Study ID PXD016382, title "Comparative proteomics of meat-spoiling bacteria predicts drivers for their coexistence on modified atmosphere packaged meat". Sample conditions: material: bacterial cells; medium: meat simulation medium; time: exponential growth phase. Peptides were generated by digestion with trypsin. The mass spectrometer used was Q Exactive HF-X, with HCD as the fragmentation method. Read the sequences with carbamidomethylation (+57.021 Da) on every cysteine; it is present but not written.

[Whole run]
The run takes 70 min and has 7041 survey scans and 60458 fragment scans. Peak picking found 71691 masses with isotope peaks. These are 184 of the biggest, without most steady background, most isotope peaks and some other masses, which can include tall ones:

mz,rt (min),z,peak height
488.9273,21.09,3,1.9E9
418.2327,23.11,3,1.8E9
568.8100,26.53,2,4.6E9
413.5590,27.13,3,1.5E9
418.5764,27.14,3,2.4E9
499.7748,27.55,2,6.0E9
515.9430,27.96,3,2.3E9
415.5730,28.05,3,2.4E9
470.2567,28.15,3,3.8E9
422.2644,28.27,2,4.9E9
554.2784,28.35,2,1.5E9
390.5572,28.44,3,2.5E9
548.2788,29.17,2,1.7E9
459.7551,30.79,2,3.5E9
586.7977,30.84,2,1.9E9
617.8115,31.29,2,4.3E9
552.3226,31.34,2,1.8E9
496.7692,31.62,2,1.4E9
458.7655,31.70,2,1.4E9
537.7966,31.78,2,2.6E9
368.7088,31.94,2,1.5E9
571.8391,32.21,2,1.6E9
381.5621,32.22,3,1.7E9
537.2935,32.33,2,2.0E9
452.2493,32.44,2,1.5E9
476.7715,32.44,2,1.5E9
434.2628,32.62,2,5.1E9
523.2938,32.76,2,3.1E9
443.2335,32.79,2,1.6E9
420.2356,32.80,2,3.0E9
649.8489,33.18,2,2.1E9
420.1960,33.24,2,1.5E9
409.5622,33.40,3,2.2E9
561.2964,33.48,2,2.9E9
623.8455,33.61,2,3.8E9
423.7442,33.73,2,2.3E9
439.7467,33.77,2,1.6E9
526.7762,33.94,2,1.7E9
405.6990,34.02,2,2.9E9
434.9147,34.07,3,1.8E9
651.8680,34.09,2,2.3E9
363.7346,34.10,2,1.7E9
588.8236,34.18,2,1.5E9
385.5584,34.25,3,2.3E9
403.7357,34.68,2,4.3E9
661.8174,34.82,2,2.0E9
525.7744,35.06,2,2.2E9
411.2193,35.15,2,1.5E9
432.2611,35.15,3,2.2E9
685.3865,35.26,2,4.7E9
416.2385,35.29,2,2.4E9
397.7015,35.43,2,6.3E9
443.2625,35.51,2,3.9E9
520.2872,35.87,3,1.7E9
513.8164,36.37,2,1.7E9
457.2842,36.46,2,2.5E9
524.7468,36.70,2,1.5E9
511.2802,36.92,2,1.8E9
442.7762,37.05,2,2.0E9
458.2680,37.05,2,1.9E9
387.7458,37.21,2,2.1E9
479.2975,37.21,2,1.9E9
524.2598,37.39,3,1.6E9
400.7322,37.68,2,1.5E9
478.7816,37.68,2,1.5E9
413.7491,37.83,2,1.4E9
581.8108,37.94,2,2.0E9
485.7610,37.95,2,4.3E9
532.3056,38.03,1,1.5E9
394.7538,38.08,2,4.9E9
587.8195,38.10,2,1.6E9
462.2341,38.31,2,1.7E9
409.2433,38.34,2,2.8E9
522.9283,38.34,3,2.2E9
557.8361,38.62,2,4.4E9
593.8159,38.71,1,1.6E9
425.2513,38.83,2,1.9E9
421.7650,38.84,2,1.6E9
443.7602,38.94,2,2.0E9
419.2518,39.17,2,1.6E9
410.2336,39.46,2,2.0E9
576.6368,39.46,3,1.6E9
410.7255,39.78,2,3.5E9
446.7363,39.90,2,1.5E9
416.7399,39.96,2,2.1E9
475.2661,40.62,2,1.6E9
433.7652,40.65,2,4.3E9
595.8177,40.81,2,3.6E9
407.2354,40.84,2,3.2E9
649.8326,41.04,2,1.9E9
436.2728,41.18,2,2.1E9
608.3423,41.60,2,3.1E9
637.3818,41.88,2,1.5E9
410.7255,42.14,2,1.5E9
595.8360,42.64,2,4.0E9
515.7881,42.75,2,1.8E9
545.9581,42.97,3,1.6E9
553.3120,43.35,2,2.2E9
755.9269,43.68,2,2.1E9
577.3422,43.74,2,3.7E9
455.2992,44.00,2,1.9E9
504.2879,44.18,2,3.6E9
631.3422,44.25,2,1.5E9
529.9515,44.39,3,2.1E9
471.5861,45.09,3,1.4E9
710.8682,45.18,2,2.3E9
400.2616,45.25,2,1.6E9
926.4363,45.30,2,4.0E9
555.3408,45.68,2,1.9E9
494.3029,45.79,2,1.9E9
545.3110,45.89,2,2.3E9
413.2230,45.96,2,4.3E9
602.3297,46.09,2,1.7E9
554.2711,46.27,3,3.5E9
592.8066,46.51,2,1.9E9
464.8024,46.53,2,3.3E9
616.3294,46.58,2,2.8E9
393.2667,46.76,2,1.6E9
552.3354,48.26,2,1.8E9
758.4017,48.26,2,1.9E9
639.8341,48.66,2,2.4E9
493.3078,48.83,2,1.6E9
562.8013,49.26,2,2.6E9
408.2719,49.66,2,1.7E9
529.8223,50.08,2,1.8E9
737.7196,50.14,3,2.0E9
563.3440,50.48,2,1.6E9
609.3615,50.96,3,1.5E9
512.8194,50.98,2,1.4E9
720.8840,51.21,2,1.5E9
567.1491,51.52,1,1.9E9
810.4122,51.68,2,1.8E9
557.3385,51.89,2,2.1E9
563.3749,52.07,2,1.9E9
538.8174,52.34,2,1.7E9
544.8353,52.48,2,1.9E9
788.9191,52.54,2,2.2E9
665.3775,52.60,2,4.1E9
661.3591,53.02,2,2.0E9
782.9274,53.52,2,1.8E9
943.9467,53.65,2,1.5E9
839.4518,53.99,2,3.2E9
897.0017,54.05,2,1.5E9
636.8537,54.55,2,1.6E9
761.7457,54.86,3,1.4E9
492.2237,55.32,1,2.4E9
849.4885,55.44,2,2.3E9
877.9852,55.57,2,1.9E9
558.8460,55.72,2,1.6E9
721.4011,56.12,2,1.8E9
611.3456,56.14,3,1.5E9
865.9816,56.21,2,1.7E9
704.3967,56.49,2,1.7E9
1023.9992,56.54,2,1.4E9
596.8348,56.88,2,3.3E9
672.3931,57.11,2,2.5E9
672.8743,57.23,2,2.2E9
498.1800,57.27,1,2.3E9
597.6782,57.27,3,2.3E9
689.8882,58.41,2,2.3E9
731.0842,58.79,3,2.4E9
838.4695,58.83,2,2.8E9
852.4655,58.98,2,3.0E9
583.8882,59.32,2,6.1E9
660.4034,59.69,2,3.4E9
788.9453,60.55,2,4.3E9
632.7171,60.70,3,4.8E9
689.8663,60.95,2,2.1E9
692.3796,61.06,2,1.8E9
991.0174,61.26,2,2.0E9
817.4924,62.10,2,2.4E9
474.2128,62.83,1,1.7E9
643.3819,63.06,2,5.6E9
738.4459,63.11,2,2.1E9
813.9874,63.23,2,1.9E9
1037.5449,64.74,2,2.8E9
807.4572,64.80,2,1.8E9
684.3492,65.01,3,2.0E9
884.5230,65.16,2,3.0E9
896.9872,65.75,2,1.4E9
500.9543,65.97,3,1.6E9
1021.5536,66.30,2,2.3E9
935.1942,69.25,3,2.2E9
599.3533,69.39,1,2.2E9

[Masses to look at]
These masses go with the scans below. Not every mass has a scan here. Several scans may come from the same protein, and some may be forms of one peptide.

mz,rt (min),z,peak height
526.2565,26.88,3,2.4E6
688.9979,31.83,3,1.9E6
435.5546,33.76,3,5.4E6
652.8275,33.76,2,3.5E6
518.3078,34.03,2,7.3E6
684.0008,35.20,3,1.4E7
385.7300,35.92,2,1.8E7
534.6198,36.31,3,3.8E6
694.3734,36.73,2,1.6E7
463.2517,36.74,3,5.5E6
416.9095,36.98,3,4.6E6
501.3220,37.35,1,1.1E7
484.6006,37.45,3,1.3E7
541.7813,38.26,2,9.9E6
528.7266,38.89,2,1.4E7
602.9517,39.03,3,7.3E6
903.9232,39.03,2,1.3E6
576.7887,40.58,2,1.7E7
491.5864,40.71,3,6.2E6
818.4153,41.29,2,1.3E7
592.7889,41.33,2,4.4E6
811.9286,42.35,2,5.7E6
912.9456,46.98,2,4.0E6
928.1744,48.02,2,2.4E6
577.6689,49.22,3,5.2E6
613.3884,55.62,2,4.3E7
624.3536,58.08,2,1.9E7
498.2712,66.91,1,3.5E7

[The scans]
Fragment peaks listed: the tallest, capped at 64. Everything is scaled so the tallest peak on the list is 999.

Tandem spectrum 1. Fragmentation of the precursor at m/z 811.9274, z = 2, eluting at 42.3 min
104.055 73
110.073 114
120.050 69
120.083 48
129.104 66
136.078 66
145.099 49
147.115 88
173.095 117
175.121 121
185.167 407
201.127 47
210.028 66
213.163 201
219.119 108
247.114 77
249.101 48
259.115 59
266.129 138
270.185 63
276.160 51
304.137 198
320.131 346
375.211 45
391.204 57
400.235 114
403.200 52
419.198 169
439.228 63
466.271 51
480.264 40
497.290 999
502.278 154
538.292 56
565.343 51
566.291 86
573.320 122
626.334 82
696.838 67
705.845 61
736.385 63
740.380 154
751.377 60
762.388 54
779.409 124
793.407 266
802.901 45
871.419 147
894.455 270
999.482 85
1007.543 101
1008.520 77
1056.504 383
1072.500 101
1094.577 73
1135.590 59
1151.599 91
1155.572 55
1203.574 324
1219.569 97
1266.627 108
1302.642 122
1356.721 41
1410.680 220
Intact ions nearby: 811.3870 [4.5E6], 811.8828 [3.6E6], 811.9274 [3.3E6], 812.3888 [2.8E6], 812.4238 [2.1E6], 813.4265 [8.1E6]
Fragment assignments: no assignments
Best match: unknown

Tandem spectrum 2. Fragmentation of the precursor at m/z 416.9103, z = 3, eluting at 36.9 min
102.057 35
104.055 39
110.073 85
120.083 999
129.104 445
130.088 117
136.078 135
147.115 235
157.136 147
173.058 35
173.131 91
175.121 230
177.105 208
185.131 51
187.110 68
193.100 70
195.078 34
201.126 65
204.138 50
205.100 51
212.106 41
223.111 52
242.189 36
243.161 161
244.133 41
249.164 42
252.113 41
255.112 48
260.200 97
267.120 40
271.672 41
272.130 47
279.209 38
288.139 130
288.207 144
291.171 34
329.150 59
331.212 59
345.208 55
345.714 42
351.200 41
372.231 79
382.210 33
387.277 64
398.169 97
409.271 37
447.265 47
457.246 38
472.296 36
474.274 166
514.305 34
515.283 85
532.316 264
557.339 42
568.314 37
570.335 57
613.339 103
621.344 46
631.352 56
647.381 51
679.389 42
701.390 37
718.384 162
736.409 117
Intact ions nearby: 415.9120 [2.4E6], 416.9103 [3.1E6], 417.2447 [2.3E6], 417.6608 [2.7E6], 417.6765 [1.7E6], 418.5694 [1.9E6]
Fragment assignments:
y1 +K 147.115
y2 +I 260.200
y5 +NGT 532.316
y6 +F 679.389
y7 +G 736.409
y11²⁺ 568.314
b2 +LK 242.189
b6 570.335
y1-H2O 129.104
y1-NH3 130.088
y4-NH3²⁺ 201.126
y5-H2O 514.305
y5-NH3 515.283
int(DGV) 272.130
int(DGVG) 329.150
imm(F) 120.083
Best match: LKDGVGFNGTIK
Posterior probability: 99%

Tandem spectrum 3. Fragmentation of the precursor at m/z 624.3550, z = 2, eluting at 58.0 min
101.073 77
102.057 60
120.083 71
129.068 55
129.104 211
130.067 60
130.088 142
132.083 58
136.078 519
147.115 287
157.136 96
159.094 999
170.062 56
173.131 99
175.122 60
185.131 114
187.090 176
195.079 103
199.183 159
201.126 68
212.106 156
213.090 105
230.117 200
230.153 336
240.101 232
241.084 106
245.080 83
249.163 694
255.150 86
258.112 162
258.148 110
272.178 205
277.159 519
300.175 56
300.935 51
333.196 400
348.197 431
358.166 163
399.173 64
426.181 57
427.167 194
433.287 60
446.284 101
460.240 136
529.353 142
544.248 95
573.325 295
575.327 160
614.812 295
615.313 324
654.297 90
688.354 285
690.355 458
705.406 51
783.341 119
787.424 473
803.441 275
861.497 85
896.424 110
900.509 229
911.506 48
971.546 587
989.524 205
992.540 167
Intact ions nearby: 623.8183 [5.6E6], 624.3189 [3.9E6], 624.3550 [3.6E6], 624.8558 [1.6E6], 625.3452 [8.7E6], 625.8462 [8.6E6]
Fragment assignments:
y1 +R 175.122
y2 +P 272.178
y4 +GM 460.240
y5 +L 573.325
y6 +D 688.354
y7 +V 787.424
y8 +I 900.509
y9 +A 971.546
b2 +YL 277.159
b3 +A 348.197
y2-NH3 255.150
a2 249.163
imm(Y) 136.078
Best match: YLAIVDLGMPR
Posterior probability: 99%
Probable co-eluting peptide: QEWIDELWK, charge 2, m/z 623.82; its peaks: y1 147.115, b2 258.112, y2 333.196, y3 446.284, y4 575.327, y5 690.355, y6 803.441, y7 989.524

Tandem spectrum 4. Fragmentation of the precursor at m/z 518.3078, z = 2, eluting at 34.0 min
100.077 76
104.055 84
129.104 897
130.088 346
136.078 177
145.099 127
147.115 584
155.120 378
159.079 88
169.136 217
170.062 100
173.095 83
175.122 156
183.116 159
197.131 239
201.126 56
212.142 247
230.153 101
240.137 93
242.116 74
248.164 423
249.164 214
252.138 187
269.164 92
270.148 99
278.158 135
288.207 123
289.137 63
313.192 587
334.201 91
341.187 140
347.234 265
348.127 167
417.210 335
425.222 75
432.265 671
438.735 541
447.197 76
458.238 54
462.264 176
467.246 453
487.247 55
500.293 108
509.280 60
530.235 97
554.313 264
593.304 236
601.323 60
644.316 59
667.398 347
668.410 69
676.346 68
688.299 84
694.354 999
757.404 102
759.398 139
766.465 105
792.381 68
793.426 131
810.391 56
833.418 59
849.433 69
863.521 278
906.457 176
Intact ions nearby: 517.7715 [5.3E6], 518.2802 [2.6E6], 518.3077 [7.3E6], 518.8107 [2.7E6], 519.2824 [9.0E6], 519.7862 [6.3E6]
Fragment assignments:
y1 +R 175.122
y2 +L 288.207
y4 +HE 554.313
y5 +I 667.398
y5²⁺ 334.201
y6 +V 766.465
y7 +P 863.521
y7²⁺ 432.265
b2 +AT 173.095
b3 +P 270.148
b3-H2O 252.138
a2 145.099
Best match: ATPVIHELR
Posterior probability: 99%
Probable co-eluting peptide: KGPMTEIMK, charge 2, m/z 517.78; its peaks: y1 147.115, y2 278.158, b6 644.316, b7 757.404, y7 849.433, y8 906.457

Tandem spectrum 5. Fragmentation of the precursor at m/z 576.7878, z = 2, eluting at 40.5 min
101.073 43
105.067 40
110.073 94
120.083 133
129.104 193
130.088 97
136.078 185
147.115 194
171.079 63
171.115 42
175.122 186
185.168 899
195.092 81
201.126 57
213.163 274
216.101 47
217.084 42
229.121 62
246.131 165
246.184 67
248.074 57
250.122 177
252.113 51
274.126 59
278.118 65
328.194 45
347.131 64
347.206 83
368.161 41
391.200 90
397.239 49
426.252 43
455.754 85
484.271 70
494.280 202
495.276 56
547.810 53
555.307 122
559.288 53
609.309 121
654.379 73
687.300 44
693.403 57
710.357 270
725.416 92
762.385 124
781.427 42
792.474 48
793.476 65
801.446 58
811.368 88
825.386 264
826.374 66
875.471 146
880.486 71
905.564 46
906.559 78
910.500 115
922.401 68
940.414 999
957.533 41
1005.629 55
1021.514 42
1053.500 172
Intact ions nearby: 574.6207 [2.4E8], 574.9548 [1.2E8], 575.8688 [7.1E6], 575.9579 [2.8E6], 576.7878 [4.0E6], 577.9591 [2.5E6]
Fragment assignments:
y1 +R 175.122
y3 +TA 347.206
y4 +F 494.280
y5 +D 609.309
y6 +T 710.357
y7 +D 825.386
y8 +D 940.414
y9 +L 1053.500
b2 +VL 213.163
b3 +D 328.194
y8-H2O 922.401
a2 185.168
int(LD-CO) 201.126
int(DT) 217.084
int(LD) 229.121
imm(F) 120.083
Best match: VLDDTDFTAR
Posterior probability: 99%
Probable co-eluting peptide: QSSTTEAIGQAVAHTAR, charge 3, m/z 576.64; its peaks: b2 216.101, y4 484.271, y5 555.307, y6 654.379, y7 725.416, y9 910.500

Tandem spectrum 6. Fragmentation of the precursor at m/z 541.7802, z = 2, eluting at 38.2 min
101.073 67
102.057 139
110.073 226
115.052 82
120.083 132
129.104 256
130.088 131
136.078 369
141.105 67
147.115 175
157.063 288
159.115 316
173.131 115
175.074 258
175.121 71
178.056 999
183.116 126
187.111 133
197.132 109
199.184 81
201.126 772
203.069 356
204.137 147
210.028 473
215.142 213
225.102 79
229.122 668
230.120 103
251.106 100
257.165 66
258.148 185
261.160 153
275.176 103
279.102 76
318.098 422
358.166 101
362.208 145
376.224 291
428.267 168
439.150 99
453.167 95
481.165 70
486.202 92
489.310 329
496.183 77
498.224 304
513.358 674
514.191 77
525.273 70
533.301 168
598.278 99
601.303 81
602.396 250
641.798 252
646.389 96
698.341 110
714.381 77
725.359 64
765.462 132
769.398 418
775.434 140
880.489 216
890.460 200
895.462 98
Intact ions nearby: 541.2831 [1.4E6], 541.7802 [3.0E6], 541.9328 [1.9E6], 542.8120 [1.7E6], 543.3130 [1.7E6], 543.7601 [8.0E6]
Fragment assignments:
y1 +K 147.115
y2 +Q 275.176
y3 +T 376.224
y4 +L 489.310
y5 +I 602.396
y6 +Y 765.462
y7 +D 880.489
b2 +SD 203.069
b3 +D 318.098
b4 +Y 481.165
y1-H2O 129.104
y1-NH3 130.088
y2-H2O 257.165
y2-NH3 258.148
a2 175.074
a4 453.167
imm(Q) 101.073
imm(Y) 136.078
Best match: SDDYILTQK
Posterior probability: 99%

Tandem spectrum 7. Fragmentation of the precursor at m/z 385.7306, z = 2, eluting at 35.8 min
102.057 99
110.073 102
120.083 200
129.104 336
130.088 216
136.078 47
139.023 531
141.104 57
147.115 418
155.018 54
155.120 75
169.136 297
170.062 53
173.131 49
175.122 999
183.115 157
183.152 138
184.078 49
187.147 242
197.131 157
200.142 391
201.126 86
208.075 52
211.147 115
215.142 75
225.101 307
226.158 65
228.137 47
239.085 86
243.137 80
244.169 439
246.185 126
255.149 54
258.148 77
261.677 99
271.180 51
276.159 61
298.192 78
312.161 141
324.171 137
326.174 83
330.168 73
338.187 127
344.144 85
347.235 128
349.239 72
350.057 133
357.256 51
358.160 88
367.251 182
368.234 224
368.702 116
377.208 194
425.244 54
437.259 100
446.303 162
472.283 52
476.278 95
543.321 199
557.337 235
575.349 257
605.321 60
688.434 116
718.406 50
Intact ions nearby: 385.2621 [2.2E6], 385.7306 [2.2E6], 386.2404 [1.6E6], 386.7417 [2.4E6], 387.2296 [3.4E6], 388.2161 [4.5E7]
Fragment assignments:
y1 +K 147.115
y2 +P 244.169
y3 +I 357.256
y4 +D 472.283
y5 +A 543.321
b2 +NI 228.137
y1-H2O 129.104
y1-NH3 130.088
y2-H2O 226.158
a2 200.142
a3 271.180
int(DIP) 326.174
Best match: NIADIPK
Posterior probability: 99%
Probable co-eluting peptide: VSHLIEVTEK, charge 3, m/z 385.56; its peaks: y2 276.159, b3 324.171, y3 377.208, b4 437.259, y4 476.278, y5 605.321, y6 718.406

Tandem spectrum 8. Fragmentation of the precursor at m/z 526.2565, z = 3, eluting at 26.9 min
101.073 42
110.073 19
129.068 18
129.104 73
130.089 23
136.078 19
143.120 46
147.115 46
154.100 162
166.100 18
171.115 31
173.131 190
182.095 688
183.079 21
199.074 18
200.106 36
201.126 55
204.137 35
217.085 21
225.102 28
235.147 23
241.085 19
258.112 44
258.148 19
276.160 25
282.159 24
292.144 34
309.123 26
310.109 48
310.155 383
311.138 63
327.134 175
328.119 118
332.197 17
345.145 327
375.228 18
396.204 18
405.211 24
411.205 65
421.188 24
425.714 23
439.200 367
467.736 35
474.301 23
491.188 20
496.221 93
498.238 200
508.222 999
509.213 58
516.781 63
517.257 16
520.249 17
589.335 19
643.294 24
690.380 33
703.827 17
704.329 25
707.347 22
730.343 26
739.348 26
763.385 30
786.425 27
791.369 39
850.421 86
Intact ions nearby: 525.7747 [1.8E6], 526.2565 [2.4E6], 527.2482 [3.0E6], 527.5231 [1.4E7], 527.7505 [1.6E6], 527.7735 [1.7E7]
Fragment assignments:
y1 +K 147.115
y2 +E 276.160
y3 +V 375.228
y4 +V 474.301
y6 +TD 690.380
y8²⁺ +PM(+15.99) 467.736
y12²⁺ 703.827
y13²⁺ +A 739.348
b2 +VA 171.115
b3 +S 258.148
b6 +HM(+15.99)T 643.294
y1-H2O 129.104
y1-NH3 130.089
y13-CH4SO²⁺ 707.347
y13-H2O²⁺ 730.343
a2 143.120
prec-H2O³⁺ 520.249
imm(H) 110.073
y12²⁺ 13C 704.329
Best match: VASHM(+15.99)TPM(+15.99)TDVVEK
Posterior probability: 90%

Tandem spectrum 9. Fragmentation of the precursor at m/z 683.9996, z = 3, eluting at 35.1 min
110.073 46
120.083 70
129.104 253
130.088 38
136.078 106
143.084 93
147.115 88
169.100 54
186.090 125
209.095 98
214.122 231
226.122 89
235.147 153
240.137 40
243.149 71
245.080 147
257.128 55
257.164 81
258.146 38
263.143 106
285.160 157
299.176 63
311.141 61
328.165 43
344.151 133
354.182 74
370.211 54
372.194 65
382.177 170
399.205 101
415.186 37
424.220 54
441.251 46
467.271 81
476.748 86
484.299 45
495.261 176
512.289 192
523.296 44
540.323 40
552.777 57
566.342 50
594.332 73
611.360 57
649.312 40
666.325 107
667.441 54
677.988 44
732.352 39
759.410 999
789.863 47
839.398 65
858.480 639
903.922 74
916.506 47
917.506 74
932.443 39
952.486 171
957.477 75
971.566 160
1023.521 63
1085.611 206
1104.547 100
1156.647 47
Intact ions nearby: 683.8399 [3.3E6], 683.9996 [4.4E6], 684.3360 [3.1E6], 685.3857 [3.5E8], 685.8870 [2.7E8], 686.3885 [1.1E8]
Fragment assignments:
y1 +K 147.115
y7 932.443
y12²⁺ 732.352
y13²⁺ +D 789.863
y14²⁺ +V 839.398
y15²⁺ +E 903.922
b2 +NK 243.149
b3 +E 372.194
y1-H2O 129.104
y1-NH3 130.088
y2-H2O 257.164
y2-NH3 258.146
y5-NH3 649.312
b2-NH3 226.122
b3-H2O 354.182
prec-NH3³⁺ 677.988
imm(H) 110.073
imm(F) 120.083
imm(Y) 136.078
Best match: NKEVDANFAQHEPYMQK with an M+1 precursor
Posterior probability: 90%

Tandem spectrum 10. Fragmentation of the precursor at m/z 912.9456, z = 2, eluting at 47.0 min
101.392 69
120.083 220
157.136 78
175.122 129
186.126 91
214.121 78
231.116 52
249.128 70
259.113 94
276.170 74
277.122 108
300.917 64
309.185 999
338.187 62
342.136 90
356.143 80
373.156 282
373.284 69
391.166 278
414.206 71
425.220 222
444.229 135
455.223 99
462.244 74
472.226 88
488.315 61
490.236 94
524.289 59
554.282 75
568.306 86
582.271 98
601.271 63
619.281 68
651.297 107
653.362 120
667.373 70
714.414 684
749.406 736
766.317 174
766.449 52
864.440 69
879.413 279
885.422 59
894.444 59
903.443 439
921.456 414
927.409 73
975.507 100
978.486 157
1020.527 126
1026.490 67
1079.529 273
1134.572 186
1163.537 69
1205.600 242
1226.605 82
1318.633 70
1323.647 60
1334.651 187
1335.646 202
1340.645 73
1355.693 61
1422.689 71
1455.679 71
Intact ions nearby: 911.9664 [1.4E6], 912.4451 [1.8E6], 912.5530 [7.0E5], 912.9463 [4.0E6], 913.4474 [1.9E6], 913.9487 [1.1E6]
Fragment assignments:
y1 +R 175.122
y2 +T 276.170
y5 +NCT 651.297
y6 +D 766.317
y7 +I 879.413
y8 +V 978.486
y9 +T 1079.529
y10 +F 1226.605
y11 +N 1340.645
y12 +D 1455.679
a2 157.136
imm(F) 120.083
Best match: ALGGADNFTVIDNCTTR
Posterior probability: 99%
Probable co-eluting peptide: EFNVEANVGDPQVSYR, charge 2, m/z 912.45; its peaks: b2 277.122, y2 338.187, b3 391.166, y3 425.220, b4 490.236, y4 524.289, b5 619.281, y6 749.406, y7 864.440, y8 921.456, y9 1020.527, y10 1134.572, y12 1334.651

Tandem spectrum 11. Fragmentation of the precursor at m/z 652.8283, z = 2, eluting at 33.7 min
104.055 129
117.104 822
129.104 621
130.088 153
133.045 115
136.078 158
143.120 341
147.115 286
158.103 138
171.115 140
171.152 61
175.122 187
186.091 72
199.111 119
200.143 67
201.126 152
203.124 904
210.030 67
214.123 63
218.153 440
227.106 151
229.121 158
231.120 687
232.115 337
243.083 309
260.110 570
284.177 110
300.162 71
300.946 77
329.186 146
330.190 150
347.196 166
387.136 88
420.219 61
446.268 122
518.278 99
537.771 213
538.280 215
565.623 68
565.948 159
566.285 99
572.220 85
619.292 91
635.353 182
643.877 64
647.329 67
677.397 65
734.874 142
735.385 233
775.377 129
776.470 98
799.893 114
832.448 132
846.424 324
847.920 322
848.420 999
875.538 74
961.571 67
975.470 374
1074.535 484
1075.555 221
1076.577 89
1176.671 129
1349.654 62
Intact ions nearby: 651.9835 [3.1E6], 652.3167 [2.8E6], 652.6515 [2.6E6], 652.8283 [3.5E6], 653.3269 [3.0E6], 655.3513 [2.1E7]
Fragment assignments:
y1 +K 147.115
y2 +H 284.177
y4 +SF 518.278
y5 +E 647.329
y6 +Q 775.377
y7 +A 846.424
y8 +E 975.470
y9 +V 1074.535
y9²⁺ 537.771
b2 +MV 231.120
b3 +V 330.190
y1-H2O 129.104
y1-NH3 130.088
a2 203.124
int(VEA) 300.162
imm(M) 104.055
Best match: MVVEAQESFHK
Posterior probability: 99%

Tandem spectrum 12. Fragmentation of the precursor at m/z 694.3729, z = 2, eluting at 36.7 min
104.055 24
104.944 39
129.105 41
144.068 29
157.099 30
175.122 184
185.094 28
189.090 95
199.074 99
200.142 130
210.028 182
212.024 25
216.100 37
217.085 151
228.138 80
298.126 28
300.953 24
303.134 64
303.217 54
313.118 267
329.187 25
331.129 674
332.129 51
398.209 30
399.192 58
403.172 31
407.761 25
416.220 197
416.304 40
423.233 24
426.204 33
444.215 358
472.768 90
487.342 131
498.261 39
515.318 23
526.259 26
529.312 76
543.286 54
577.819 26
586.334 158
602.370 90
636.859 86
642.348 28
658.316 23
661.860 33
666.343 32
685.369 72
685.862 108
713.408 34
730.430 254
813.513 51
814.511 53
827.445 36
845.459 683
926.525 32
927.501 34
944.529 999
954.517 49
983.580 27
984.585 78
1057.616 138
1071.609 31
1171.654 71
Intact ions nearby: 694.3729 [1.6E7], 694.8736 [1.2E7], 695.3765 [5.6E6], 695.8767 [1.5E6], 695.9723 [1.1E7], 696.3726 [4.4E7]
Fragment assignments:
y1 +R 175.122
y2 +K 303.217
y3 +L 416.304
y4 +A 487.342
y5 +D 602.370
y6 +Q 730.430
y7 +D 845.459
y7²⁺ 423.233
y8 +V 944.529
y8²⁺ 472.768
y9 +I 1057.616
y9²⁺ 529.312
y10 +N 1171.654
y10²⁺ 586.334
y11²⁺ +T 636.859
b2 +DT 217.085
b3 +N 331.129
b4 +I 444.215
b5 +V 543.286
b6 +D 658.316
y6-NH3 713.408
y7-H2O 827.445
y8-H2O 926.525
y8-NH3 927.501
y10-NH3²⁺ 577.819
b2-H2O 199.074
b3-H2O 313.118
b4-H2O 426.204
b5-NH3 526.259
a2 189.090
a3 303.134
a4 416.220
prec-H2O²⁺ 685.369
prec-NH3²⁺ 685.862
int(NI-CO) 200.142
int(TN) 216.100
int(NI) 228.138
int(TNI) 329.187
Best match: DTNIVDQDALKR
Posterior probability: 99%

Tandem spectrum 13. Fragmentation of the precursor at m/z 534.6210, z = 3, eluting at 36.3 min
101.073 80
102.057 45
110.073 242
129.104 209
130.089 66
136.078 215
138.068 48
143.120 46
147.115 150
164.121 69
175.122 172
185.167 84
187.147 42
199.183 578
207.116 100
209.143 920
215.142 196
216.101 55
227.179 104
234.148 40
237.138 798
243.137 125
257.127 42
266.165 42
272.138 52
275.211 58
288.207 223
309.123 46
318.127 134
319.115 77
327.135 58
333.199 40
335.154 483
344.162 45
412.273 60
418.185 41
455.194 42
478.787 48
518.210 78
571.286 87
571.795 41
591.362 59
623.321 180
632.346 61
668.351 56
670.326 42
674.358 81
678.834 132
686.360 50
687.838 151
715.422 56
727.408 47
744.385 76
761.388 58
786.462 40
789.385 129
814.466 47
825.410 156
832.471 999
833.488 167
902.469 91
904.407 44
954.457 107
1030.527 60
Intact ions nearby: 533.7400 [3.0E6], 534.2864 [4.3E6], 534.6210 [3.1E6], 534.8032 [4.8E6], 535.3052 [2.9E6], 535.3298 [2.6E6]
Fragment assignments:
y1 +K 147.115
y2 +K 275.211
y3 +H 412.273
y5 +MM 674.358
y6 +D 789.385
y7 +L 902.469
y8 +Q 1030.527
y10²⁺ +SQ 623.321
y11²⁺ +E 687.838
y12²⁺ +I 744.385
b2 +LI 227.179
y1-H2O 129.104
y1-NH3 130.089
y9-NH3²⁺ 571.286
y11-H2O²⁺ 678.834
a2 199.183
int(SQQ) 344.162
imm(Q) 101.073
imm(E) 102.057
imm(H) 110.073
Best match: LIESQQLDMMHKK with an M+1 precursor
Posterior probability: 99%

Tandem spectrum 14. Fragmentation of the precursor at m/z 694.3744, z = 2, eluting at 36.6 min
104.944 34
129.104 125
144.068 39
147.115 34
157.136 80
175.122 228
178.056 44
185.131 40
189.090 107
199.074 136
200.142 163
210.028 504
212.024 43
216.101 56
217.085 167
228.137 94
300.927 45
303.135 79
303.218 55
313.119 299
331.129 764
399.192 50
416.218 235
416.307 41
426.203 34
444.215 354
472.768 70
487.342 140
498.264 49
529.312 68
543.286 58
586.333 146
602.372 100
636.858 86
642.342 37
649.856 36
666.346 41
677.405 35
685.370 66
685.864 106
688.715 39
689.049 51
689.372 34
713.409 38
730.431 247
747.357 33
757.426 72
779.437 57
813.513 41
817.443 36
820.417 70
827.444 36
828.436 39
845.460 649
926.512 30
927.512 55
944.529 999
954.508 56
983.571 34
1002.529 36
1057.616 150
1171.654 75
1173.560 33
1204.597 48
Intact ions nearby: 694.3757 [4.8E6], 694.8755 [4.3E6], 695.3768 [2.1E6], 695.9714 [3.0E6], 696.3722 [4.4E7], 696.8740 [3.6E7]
The same precursor as scan 12 and at about the same time. The peaks in common include scan 12's y7, y8, y8²⁺, y9, y9²⁺, y10, y10²⁺ and y11²⁺.
Fragment assignments:
y1 +R 175.122
y2 +K 303.218
y3 +L 416.307
y4 +A 487.342
y5 +D 602.372
y6 +Q 730.431
y7 +D 845.460
y8 +V 944.529
y8²⁺ 472.768
y9 +I 1057.616
y9²⁺ 529.312
y10 +N 1171.654
y10²⁺ 586.333
y11²⁺ +T 636.858
b2 +DT 217.085
b3 +N 331.129
b4 +I 444.215
b5 +V 543.286
y6-NH3 713.409
y7-H2O 827.444
y7-NH3 828.436
y8-H2O 926.512
b2-H2O 199.074
b3-H2O 313.119
b4-H2O 426.203
a2 189.090
a3 303.135
a4 416.218
prec-H2O²⁺ 685.370
prec-NH3²⁺ 685.864
int(AL-CO) 157.136
int(AL) 185.131
int(NI-CO) 200.142
int(TN) 216.101
int(NI) 228.137
Best match: DTNIVDQDALKR
Posterior probability: 99%

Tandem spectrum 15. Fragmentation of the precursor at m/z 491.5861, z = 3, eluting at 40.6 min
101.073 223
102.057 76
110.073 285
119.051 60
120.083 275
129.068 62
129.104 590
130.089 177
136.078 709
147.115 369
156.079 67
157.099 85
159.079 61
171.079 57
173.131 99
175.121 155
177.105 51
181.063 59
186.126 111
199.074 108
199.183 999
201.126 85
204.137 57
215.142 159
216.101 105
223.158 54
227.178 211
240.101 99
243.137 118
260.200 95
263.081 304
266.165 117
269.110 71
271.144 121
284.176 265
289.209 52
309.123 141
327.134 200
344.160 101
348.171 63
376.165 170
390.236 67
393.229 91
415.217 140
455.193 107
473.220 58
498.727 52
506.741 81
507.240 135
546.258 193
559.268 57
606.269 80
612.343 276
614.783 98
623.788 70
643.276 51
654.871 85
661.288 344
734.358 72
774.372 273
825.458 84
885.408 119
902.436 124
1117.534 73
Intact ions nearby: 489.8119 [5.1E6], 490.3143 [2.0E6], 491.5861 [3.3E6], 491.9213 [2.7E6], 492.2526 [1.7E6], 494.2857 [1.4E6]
Fragment assignments:
y1 +K 147.115
y2 +H 284.176
y3 +M 415.217
y4 +M 546.258
y5 +D 661.288
y6 +L 774.372
y7 +Q 902.436
y9 +SQ 1117.534
y9²⁺ 559.268
y10²⁺ +E 623.788
b2 +LI 227.178
y1-H2O 129.104
y1-NH3 130.089
y2-H2O 266.165
y5-H2O 643.276
y7-NH3 885.408
y8-H2O²⁺ 506.741
y8-NH3²⁺ 507.240
y10-H2O²⁺ 614.783
a2 199.183
int(IE-CO) 215.142
int(SQ) 216.101
int(IE) 243.137
int(MH) 269.110
int(SQQ) 344.160
imm(Q) 101.073
imm(E) 102.057
imm(H) 110.073
Best match: LIESQQLDMMHK
Posterior probability: 99%

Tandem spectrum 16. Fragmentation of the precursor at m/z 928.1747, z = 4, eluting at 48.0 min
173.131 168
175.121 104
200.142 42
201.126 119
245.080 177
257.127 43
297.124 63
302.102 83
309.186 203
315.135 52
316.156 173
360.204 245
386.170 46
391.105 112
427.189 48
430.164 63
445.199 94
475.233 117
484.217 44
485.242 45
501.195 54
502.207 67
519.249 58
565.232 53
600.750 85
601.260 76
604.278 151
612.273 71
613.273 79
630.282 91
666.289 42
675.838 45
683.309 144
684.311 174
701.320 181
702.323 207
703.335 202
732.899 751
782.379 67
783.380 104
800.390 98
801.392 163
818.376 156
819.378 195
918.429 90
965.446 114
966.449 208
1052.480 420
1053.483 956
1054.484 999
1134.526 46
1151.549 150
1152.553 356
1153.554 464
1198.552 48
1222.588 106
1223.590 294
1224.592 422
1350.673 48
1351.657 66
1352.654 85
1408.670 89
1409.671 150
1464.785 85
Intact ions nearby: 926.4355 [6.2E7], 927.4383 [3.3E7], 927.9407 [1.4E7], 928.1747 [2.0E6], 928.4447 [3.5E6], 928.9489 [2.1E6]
Fragment assignments:
y13 1350.673
y13²⁺ 675.838
y22²⁺ 1198.552
b7²⁺ 386.170
b10²⁺ +DEN 565.232
b11²⁺ +A 600.750
Best match: TPGREDDDENAIEEDEEELATPATGDKYDAIGDK with an M+1 precursor
Posterior probability: 25%
Next best: another sequence or form 75%

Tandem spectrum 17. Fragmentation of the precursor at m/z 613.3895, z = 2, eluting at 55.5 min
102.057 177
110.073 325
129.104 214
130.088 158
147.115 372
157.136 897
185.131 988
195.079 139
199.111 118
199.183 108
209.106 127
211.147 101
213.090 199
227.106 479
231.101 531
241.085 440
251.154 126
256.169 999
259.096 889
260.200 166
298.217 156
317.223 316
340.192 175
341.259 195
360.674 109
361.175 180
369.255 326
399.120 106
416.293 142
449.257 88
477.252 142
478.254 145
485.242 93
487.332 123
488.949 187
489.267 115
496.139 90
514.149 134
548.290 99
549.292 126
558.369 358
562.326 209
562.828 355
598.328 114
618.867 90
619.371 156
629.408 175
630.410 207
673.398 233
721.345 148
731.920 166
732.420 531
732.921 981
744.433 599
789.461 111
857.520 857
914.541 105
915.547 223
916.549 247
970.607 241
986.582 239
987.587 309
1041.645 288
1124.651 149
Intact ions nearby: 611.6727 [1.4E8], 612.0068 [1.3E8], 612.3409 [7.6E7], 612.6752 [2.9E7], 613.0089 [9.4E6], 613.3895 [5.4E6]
Fragment assignments:
y1 +K 147.115
y2 +I 260.200
y5 +QGL 558.369
y6 +D 673.398
y7 +A 744.433
y8 +L 857.520
y9 +I 970.607
y10 +A 1041.645
b2 +AL 185.131
b3 +A 256.169
b4 +I 369.255
y1-H2O 129.104
y1-NH3 130.088
a2 157.136
a4 341.259
int(LAI) 298.217
Best match: ALAILADQGLIK
Posterior probability: 99%

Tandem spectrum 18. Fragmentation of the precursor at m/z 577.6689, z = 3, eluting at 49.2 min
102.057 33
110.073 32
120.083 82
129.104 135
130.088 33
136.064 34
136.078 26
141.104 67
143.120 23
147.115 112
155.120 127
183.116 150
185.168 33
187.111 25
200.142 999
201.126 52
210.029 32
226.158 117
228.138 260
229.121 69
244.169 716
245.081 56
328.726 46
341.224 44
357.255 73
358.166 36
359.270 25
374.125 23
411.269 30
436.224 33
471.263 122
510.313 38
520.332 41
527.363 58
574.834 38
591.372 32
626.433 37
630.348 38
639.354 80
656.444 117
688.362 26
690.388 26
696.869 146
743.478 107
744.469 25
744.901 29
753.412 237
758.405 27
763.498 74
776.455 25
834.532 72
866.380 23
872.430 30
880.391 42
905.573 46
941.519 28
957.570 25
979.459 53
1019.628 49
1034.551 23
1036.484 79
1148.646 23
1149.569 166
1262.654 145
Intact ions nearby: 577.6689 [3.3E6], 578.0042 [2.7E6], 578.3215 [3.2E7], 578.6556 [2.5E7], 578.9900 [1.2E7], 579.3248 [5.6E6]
Fragment assignments:
y1 +K 147.115
y3 +IV 359.270
y6 +PTV 656.444
y6²⁺ 328.726
y7 +S 743.478
y9 +DV 957.570
y1-H2O 129.104
y1-NH3 130.088
b7-NH3 872.430
b7-H2O²⁺ 436.224
imm(E) 102.057
imm(F) 120.083
Best match: QKQFLEDVSPTVIVK
Posterior probability: 90%
Probable co-eluting peptide: NILDEENAAHVGIIPK, charge 3, m/z 578.32; its peaks: b2 228.138, y2 244.169, b3 341.224, y3 357.255, y5 527.363, y6 626.433, y7 763.498, y8 834.532, y9 905.573

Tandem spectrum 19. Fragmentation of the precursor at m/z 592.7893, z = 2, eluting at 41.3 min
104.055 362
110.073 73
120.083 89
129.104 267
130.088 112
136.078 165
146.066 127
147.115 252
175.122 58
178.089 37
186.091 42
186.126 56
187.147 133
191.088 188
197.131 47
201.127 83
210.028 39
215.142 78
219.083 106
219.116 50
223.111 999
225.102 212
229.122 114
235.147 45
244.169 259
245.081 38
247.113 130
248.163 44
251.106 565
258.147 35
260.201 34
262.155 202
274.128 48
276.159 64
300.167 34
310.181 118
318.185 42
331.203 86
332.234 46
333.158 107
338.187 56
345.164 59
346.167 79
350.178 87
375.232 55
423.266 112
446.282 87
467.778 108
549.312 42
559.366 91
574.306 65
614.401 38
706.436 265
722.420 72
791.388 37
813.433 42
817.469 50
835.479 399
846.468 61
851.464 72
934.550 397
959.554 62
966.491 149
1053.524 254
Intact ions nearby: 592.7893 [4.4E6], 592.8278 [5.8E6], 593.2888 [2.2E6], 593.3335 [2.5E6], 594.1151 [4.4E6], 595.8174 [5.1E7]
Fragment assignments:
y1 +K 147.115
y2 +Y 310.181
y3 +L 423.266
y6 +EGI 722.420
y7 +E 851.464
y8 +D 966.491
y9 +S 1053.524
b2 +MS 219.083
y1-H2O 129.104
y1-NH3 130.088
a2 191.088
imm(M) 104.055
imm(Y) 136.078
Best match: MSDEEGILYK
Posterior probability: 99%

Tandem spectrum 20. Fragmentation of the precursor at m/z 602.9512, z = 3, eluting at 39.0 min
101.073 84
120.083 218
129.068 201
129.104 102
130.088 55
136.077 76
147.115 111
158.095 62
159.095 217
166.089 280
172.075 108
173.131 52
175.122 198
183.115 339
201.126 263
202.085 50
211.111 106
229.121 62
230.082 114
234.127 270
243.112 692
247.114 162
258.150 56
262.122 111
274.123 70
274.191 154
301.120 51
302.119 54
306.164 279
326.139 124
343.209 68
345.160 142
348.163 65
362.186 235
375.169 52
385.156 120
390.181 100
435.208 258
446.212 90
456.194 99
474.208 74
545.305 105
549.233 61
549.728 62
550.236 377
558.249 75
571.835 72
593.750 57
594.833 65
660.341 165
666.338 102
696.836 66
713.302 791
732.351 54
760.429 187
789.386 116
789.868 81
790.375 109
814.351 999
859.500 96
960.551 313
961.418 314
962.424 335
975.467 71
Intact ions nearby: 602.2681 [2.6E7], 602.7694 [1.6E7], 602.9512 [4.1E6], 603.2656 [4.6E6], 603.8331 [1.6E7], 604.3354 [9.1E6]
Fragment assignments:
y1 +K 147.115
y5 666.338
y11²⁺ 696.836
y12²⁺ +A 732.351
y13²⁺ +D 789.868
b2 +EV 229.121
y1-H2O 129.104
y1-NH3 130.088
y2-NH3 258.150
b2-H2O 211.111
b3-H2O 326.139
a2 201.126
imm(Q) 101.073
imm(F) 120.083
imm(Y) 136.077
y13²⁺ 13C 790.375
Best match: EVDANFAQHEPYMQK
Posterior probability: 90%
Probable co-eluting peptide: AGNFTYDEMR, charge 2, m/z 602.27; its peaks: b2 129.068, y1 175.122, b3 243.112, y2 306.164, b4 390.181, y3 435.208, y4 550.236, y5 713.302, y6 814.351, y7 961.418

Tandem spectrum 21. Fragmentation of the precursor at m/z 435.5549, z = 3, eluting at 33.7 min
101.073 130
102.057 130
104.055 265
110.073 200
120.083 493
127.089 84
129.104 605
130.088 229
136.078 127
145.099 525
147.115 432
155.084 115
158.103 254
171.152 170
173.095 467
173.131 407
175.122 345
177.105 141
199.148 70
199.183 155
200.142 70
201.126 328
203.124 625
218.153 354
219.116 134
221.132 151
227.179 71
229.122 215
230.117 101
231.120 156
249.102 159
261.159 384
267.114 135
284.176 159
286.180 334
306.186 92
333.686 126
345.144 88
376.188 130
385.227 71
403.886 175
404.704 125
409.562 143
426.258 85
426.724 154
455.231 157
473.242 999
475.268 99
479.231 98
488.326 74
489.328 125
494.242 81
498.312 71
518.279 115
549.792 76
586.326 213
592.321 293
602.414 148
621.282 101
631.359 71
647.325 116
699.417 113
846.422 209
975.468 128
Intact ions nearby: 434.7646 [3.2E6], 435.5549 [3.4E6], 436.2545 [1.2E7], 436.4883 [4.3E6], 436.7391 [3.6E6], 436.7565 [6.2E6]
Same neutral mass as scan 11, in a different charge state and at about the same time. Recurring here: that scan's b2, y1, y2, y4, y5, y7 and y8.
Fragment assignments:
y1 +K 147.115
y2 +H 284.176
y4 +SF 518.279
y5 +E 647.325
y7 +AQ 846.422
y8 +E 975.468
b2 +MV 231.120
y1-H2O 129.104
y1-NH3 130.088
y8-H2O²⁺ 479.231
a2 203.124
int(QES) 345.144
imm(Q) 101.073
imm(E) 102.057
imm(M) 104.055
imm(H) 110.073
imm(F) 120.083
Best match: MVVEAQESFHK
Posterior probability: 99%

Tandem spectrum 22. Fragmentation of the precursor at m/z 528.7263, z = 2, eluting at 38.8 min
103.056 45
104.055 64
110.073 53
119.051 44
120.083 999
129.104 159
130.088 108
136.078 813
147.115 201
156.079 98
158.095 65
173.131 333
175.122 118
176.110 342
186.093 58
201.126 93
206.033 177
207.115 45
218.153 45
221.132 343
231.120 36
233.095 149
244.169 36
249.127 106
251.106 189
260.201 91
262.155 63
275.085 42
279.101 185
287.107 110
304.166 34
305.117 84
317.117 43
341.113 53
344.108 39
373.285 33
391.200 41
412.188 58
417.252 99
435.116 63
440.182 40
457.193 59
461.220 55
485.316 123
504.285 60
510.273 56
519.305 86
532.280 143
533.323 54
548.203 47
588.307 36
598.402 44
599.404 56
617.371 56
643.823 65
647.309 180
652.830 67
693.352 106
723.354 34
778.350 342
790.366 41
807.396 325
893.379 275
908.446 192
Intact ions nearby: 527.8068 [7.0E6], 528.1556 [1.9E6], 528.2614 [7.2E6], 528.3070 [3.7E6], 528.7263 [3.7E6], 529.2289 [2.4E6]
Fragment assignments:
y1 +R 175.122
y2 +E 304.166
y3 +I 417.252
y4 +D 532.280
y5 +D 647.309
y6 +M 778.350
y7 +D 893.379
b2 +YD 279.101
y1-NH3 158.095
a2 251.106
imm(M) 104.055
imm(Y) 136.078
Best match: YDMDDIER
Posterior probability: 99%

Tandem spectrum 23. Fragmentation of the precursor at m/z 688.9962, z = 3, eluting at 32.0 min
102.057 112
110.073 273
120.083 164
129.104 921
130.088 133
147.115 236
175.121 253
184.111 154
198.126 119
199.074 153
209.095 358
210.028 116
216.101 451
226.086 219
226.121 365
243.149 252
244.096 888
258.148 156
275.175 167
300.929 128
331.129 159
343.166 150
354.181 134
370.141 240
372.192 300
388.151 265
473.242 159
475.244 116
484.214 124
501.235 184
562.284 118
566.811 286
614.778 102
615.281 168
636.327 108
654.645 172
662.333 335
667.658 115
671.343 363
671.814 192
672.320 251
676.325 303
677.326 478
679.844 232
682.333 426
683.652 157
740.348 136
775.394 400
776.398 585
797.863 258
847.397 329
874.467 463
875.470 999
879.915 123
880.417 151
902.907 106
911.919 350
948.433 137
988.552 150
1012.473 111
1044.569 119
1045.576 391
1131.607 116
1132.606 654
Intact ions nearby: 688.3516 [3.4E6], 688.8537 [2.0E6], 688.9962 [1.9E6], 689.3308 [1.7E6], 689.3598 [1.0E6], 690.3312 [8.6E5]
Fragment assignments:
y1 +K 147.115
y2 +Q 275.175
y5 +PYM(+15.99) 682.333
y7 +HE 948.433
y12²⁺ 740.348
y13²⁺ +D 797.863
y14²⁺ +V 847.397
y15²⁺ +E 911.919
b2 +NK 243.149
b3 +E 372.192
y1-H2O 129.104
y1-NH3 130.088
y2-NH3 258.148
y15-CH4SO²⁺ 879.915
y15-H2O²⁺ 902.907
b2-NH3 226.121
b3-H2O 354.181
imm(E) 102.057
imm(H) 110.073
imm(F) 120.083
y15-CH4SO²⁺ 13C 880.417
Best match: NKEVDANFAQHEPYM(+15.99)QK
Posterior probability: 99%
Probable co-eluting peptide: NESGIVVNSHYR, charge 2, m/z 687.85; its peaks: y1 175.121, b2 244.096, b3 331.129, b4 388.151, b5 501.235, y4 562.284, y5 676.325, y6 775.394, y7 874.467, y9 1044.569, y10 1131.607

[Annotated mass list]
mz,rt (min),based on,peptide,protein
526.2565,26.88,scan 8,VASHM(+15.99)TPM(+15.99)TDVVEK,Putative D-methionine-binding lipoprotein MetQ (A0A1D2LW49)
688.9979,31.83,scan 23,NKEVDANFAQHEPYM(+15.99)QK,Putative D-methionine-binding lipoprotein MetQ (A0A1D2LW49)
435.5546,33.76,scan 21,MVVEAQESFHK,hemA
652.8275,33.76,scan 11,MVVEAQESFHK,hemA
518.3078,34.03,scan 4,ATPVIHELR,hemA
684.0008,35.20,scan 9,NKEVDANFAQHEPYMQK with an M+1 precursor,Putative D-methionine-binding lipoprotein MetQ (A0A1D2LW49)
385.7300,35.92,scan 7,NIADIPK,Putative D-methionine-binding lipoprotein MetQ (A0A1D2LW49)
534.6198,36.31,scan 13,LIESQQLDMMHKK with an M+1 precursor,hemA
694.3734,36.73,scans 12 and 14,DTNIVDQDALKR,nagP
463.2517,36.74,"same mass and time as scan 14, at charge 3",DTNIVDQDALKR,nagP
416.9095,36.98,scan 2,LKDGVGFNGTIK,Putative D-methionine-binding lipoprotein MetQ (A0A1D2LW49)
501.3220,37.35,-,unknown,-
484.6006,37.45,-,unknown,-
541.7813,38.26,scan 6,SDDYILTQK,hemA
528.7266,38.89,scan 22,YDMDDIER,hemA
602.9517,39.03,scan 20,EVDANFAQHEPYMQK,Putative D-methionine-binding lipoprotein MetQ (A0A1D2LW49)
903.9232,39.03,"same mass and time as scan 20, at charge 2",EVDANFAQHEPYMQK,Putative D-methionine-binding lipoprotein MetQ (A0A1D2LW49)
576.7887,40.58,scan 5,VLDDTDFTAR,Alkaline shock response membrane anchor protein AmaP (A0A1D2KWJ1)
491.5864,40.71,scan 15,LIESQQLDMMHK,hemA
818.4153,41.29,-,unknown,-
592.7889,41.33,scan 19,MSDEEGILYK,Ring-cleaving dioxygenase (A0A1D2LPZ3)
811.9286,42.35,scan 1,unknown,-
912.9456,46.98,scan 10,ALGGADNFTVIDNCTTR,nagP
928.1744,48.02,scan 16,TPGREDDDENAIEEDEEELATPATGDKYDAIGDK with an M+1 precursor (only a guess),"nagP, if the peptide is right"
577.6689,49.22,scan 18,QKQFLEDVSPTVIVK,Alkaline shock response membrane anchor protein AmaP (A0A1D2KWJ1)
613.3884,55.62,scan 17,ALAILADQGLIK,Putative D-methionine-binding lipoprotein MetQ (A0A1D2LW49)
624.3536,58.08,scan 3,YLAIVDLGMPR,hemA
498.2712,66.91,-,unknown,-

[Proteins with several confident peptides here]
- Scans 2, 7, 8, 9, 17, 20 and 23: 6 peptides of Putative D-methionine-binding lipoprotein MetQ (BTBSAS_10049, A0A1D2LW49). These scans cover residues 39-52, 81-97, 126-132 and 148-171 of its 274 residues.
- Scans 3, 4, 6, 11, 13, 15, 21 and 22: 7 peptides of Glutamyl-tRNA reductase (hemA, A0A1D2KTM0). These scans cover residues 172-184, 254-262, 270-280, 295-302, 321-331 and 338-346 of its 430 residues.
- Scans 5 and 18: 2 peptides of Alkaline shock response membrane anchor protein AmaP (BTBSAS_120073, A0A1D2KWJ1). These scans cover residues 109-123 and 137-146 of its 189 residues.
- Scans 10, 12 and 14: 2 peptides of Phosphotransferase system (PTS) N-acetylglucosamine-specific enzyme IICB component (nagP, A0A2X0QM51). These scans cover residues 397-413 and 420-431 of its 466 residues. Scan 16 may belong here too.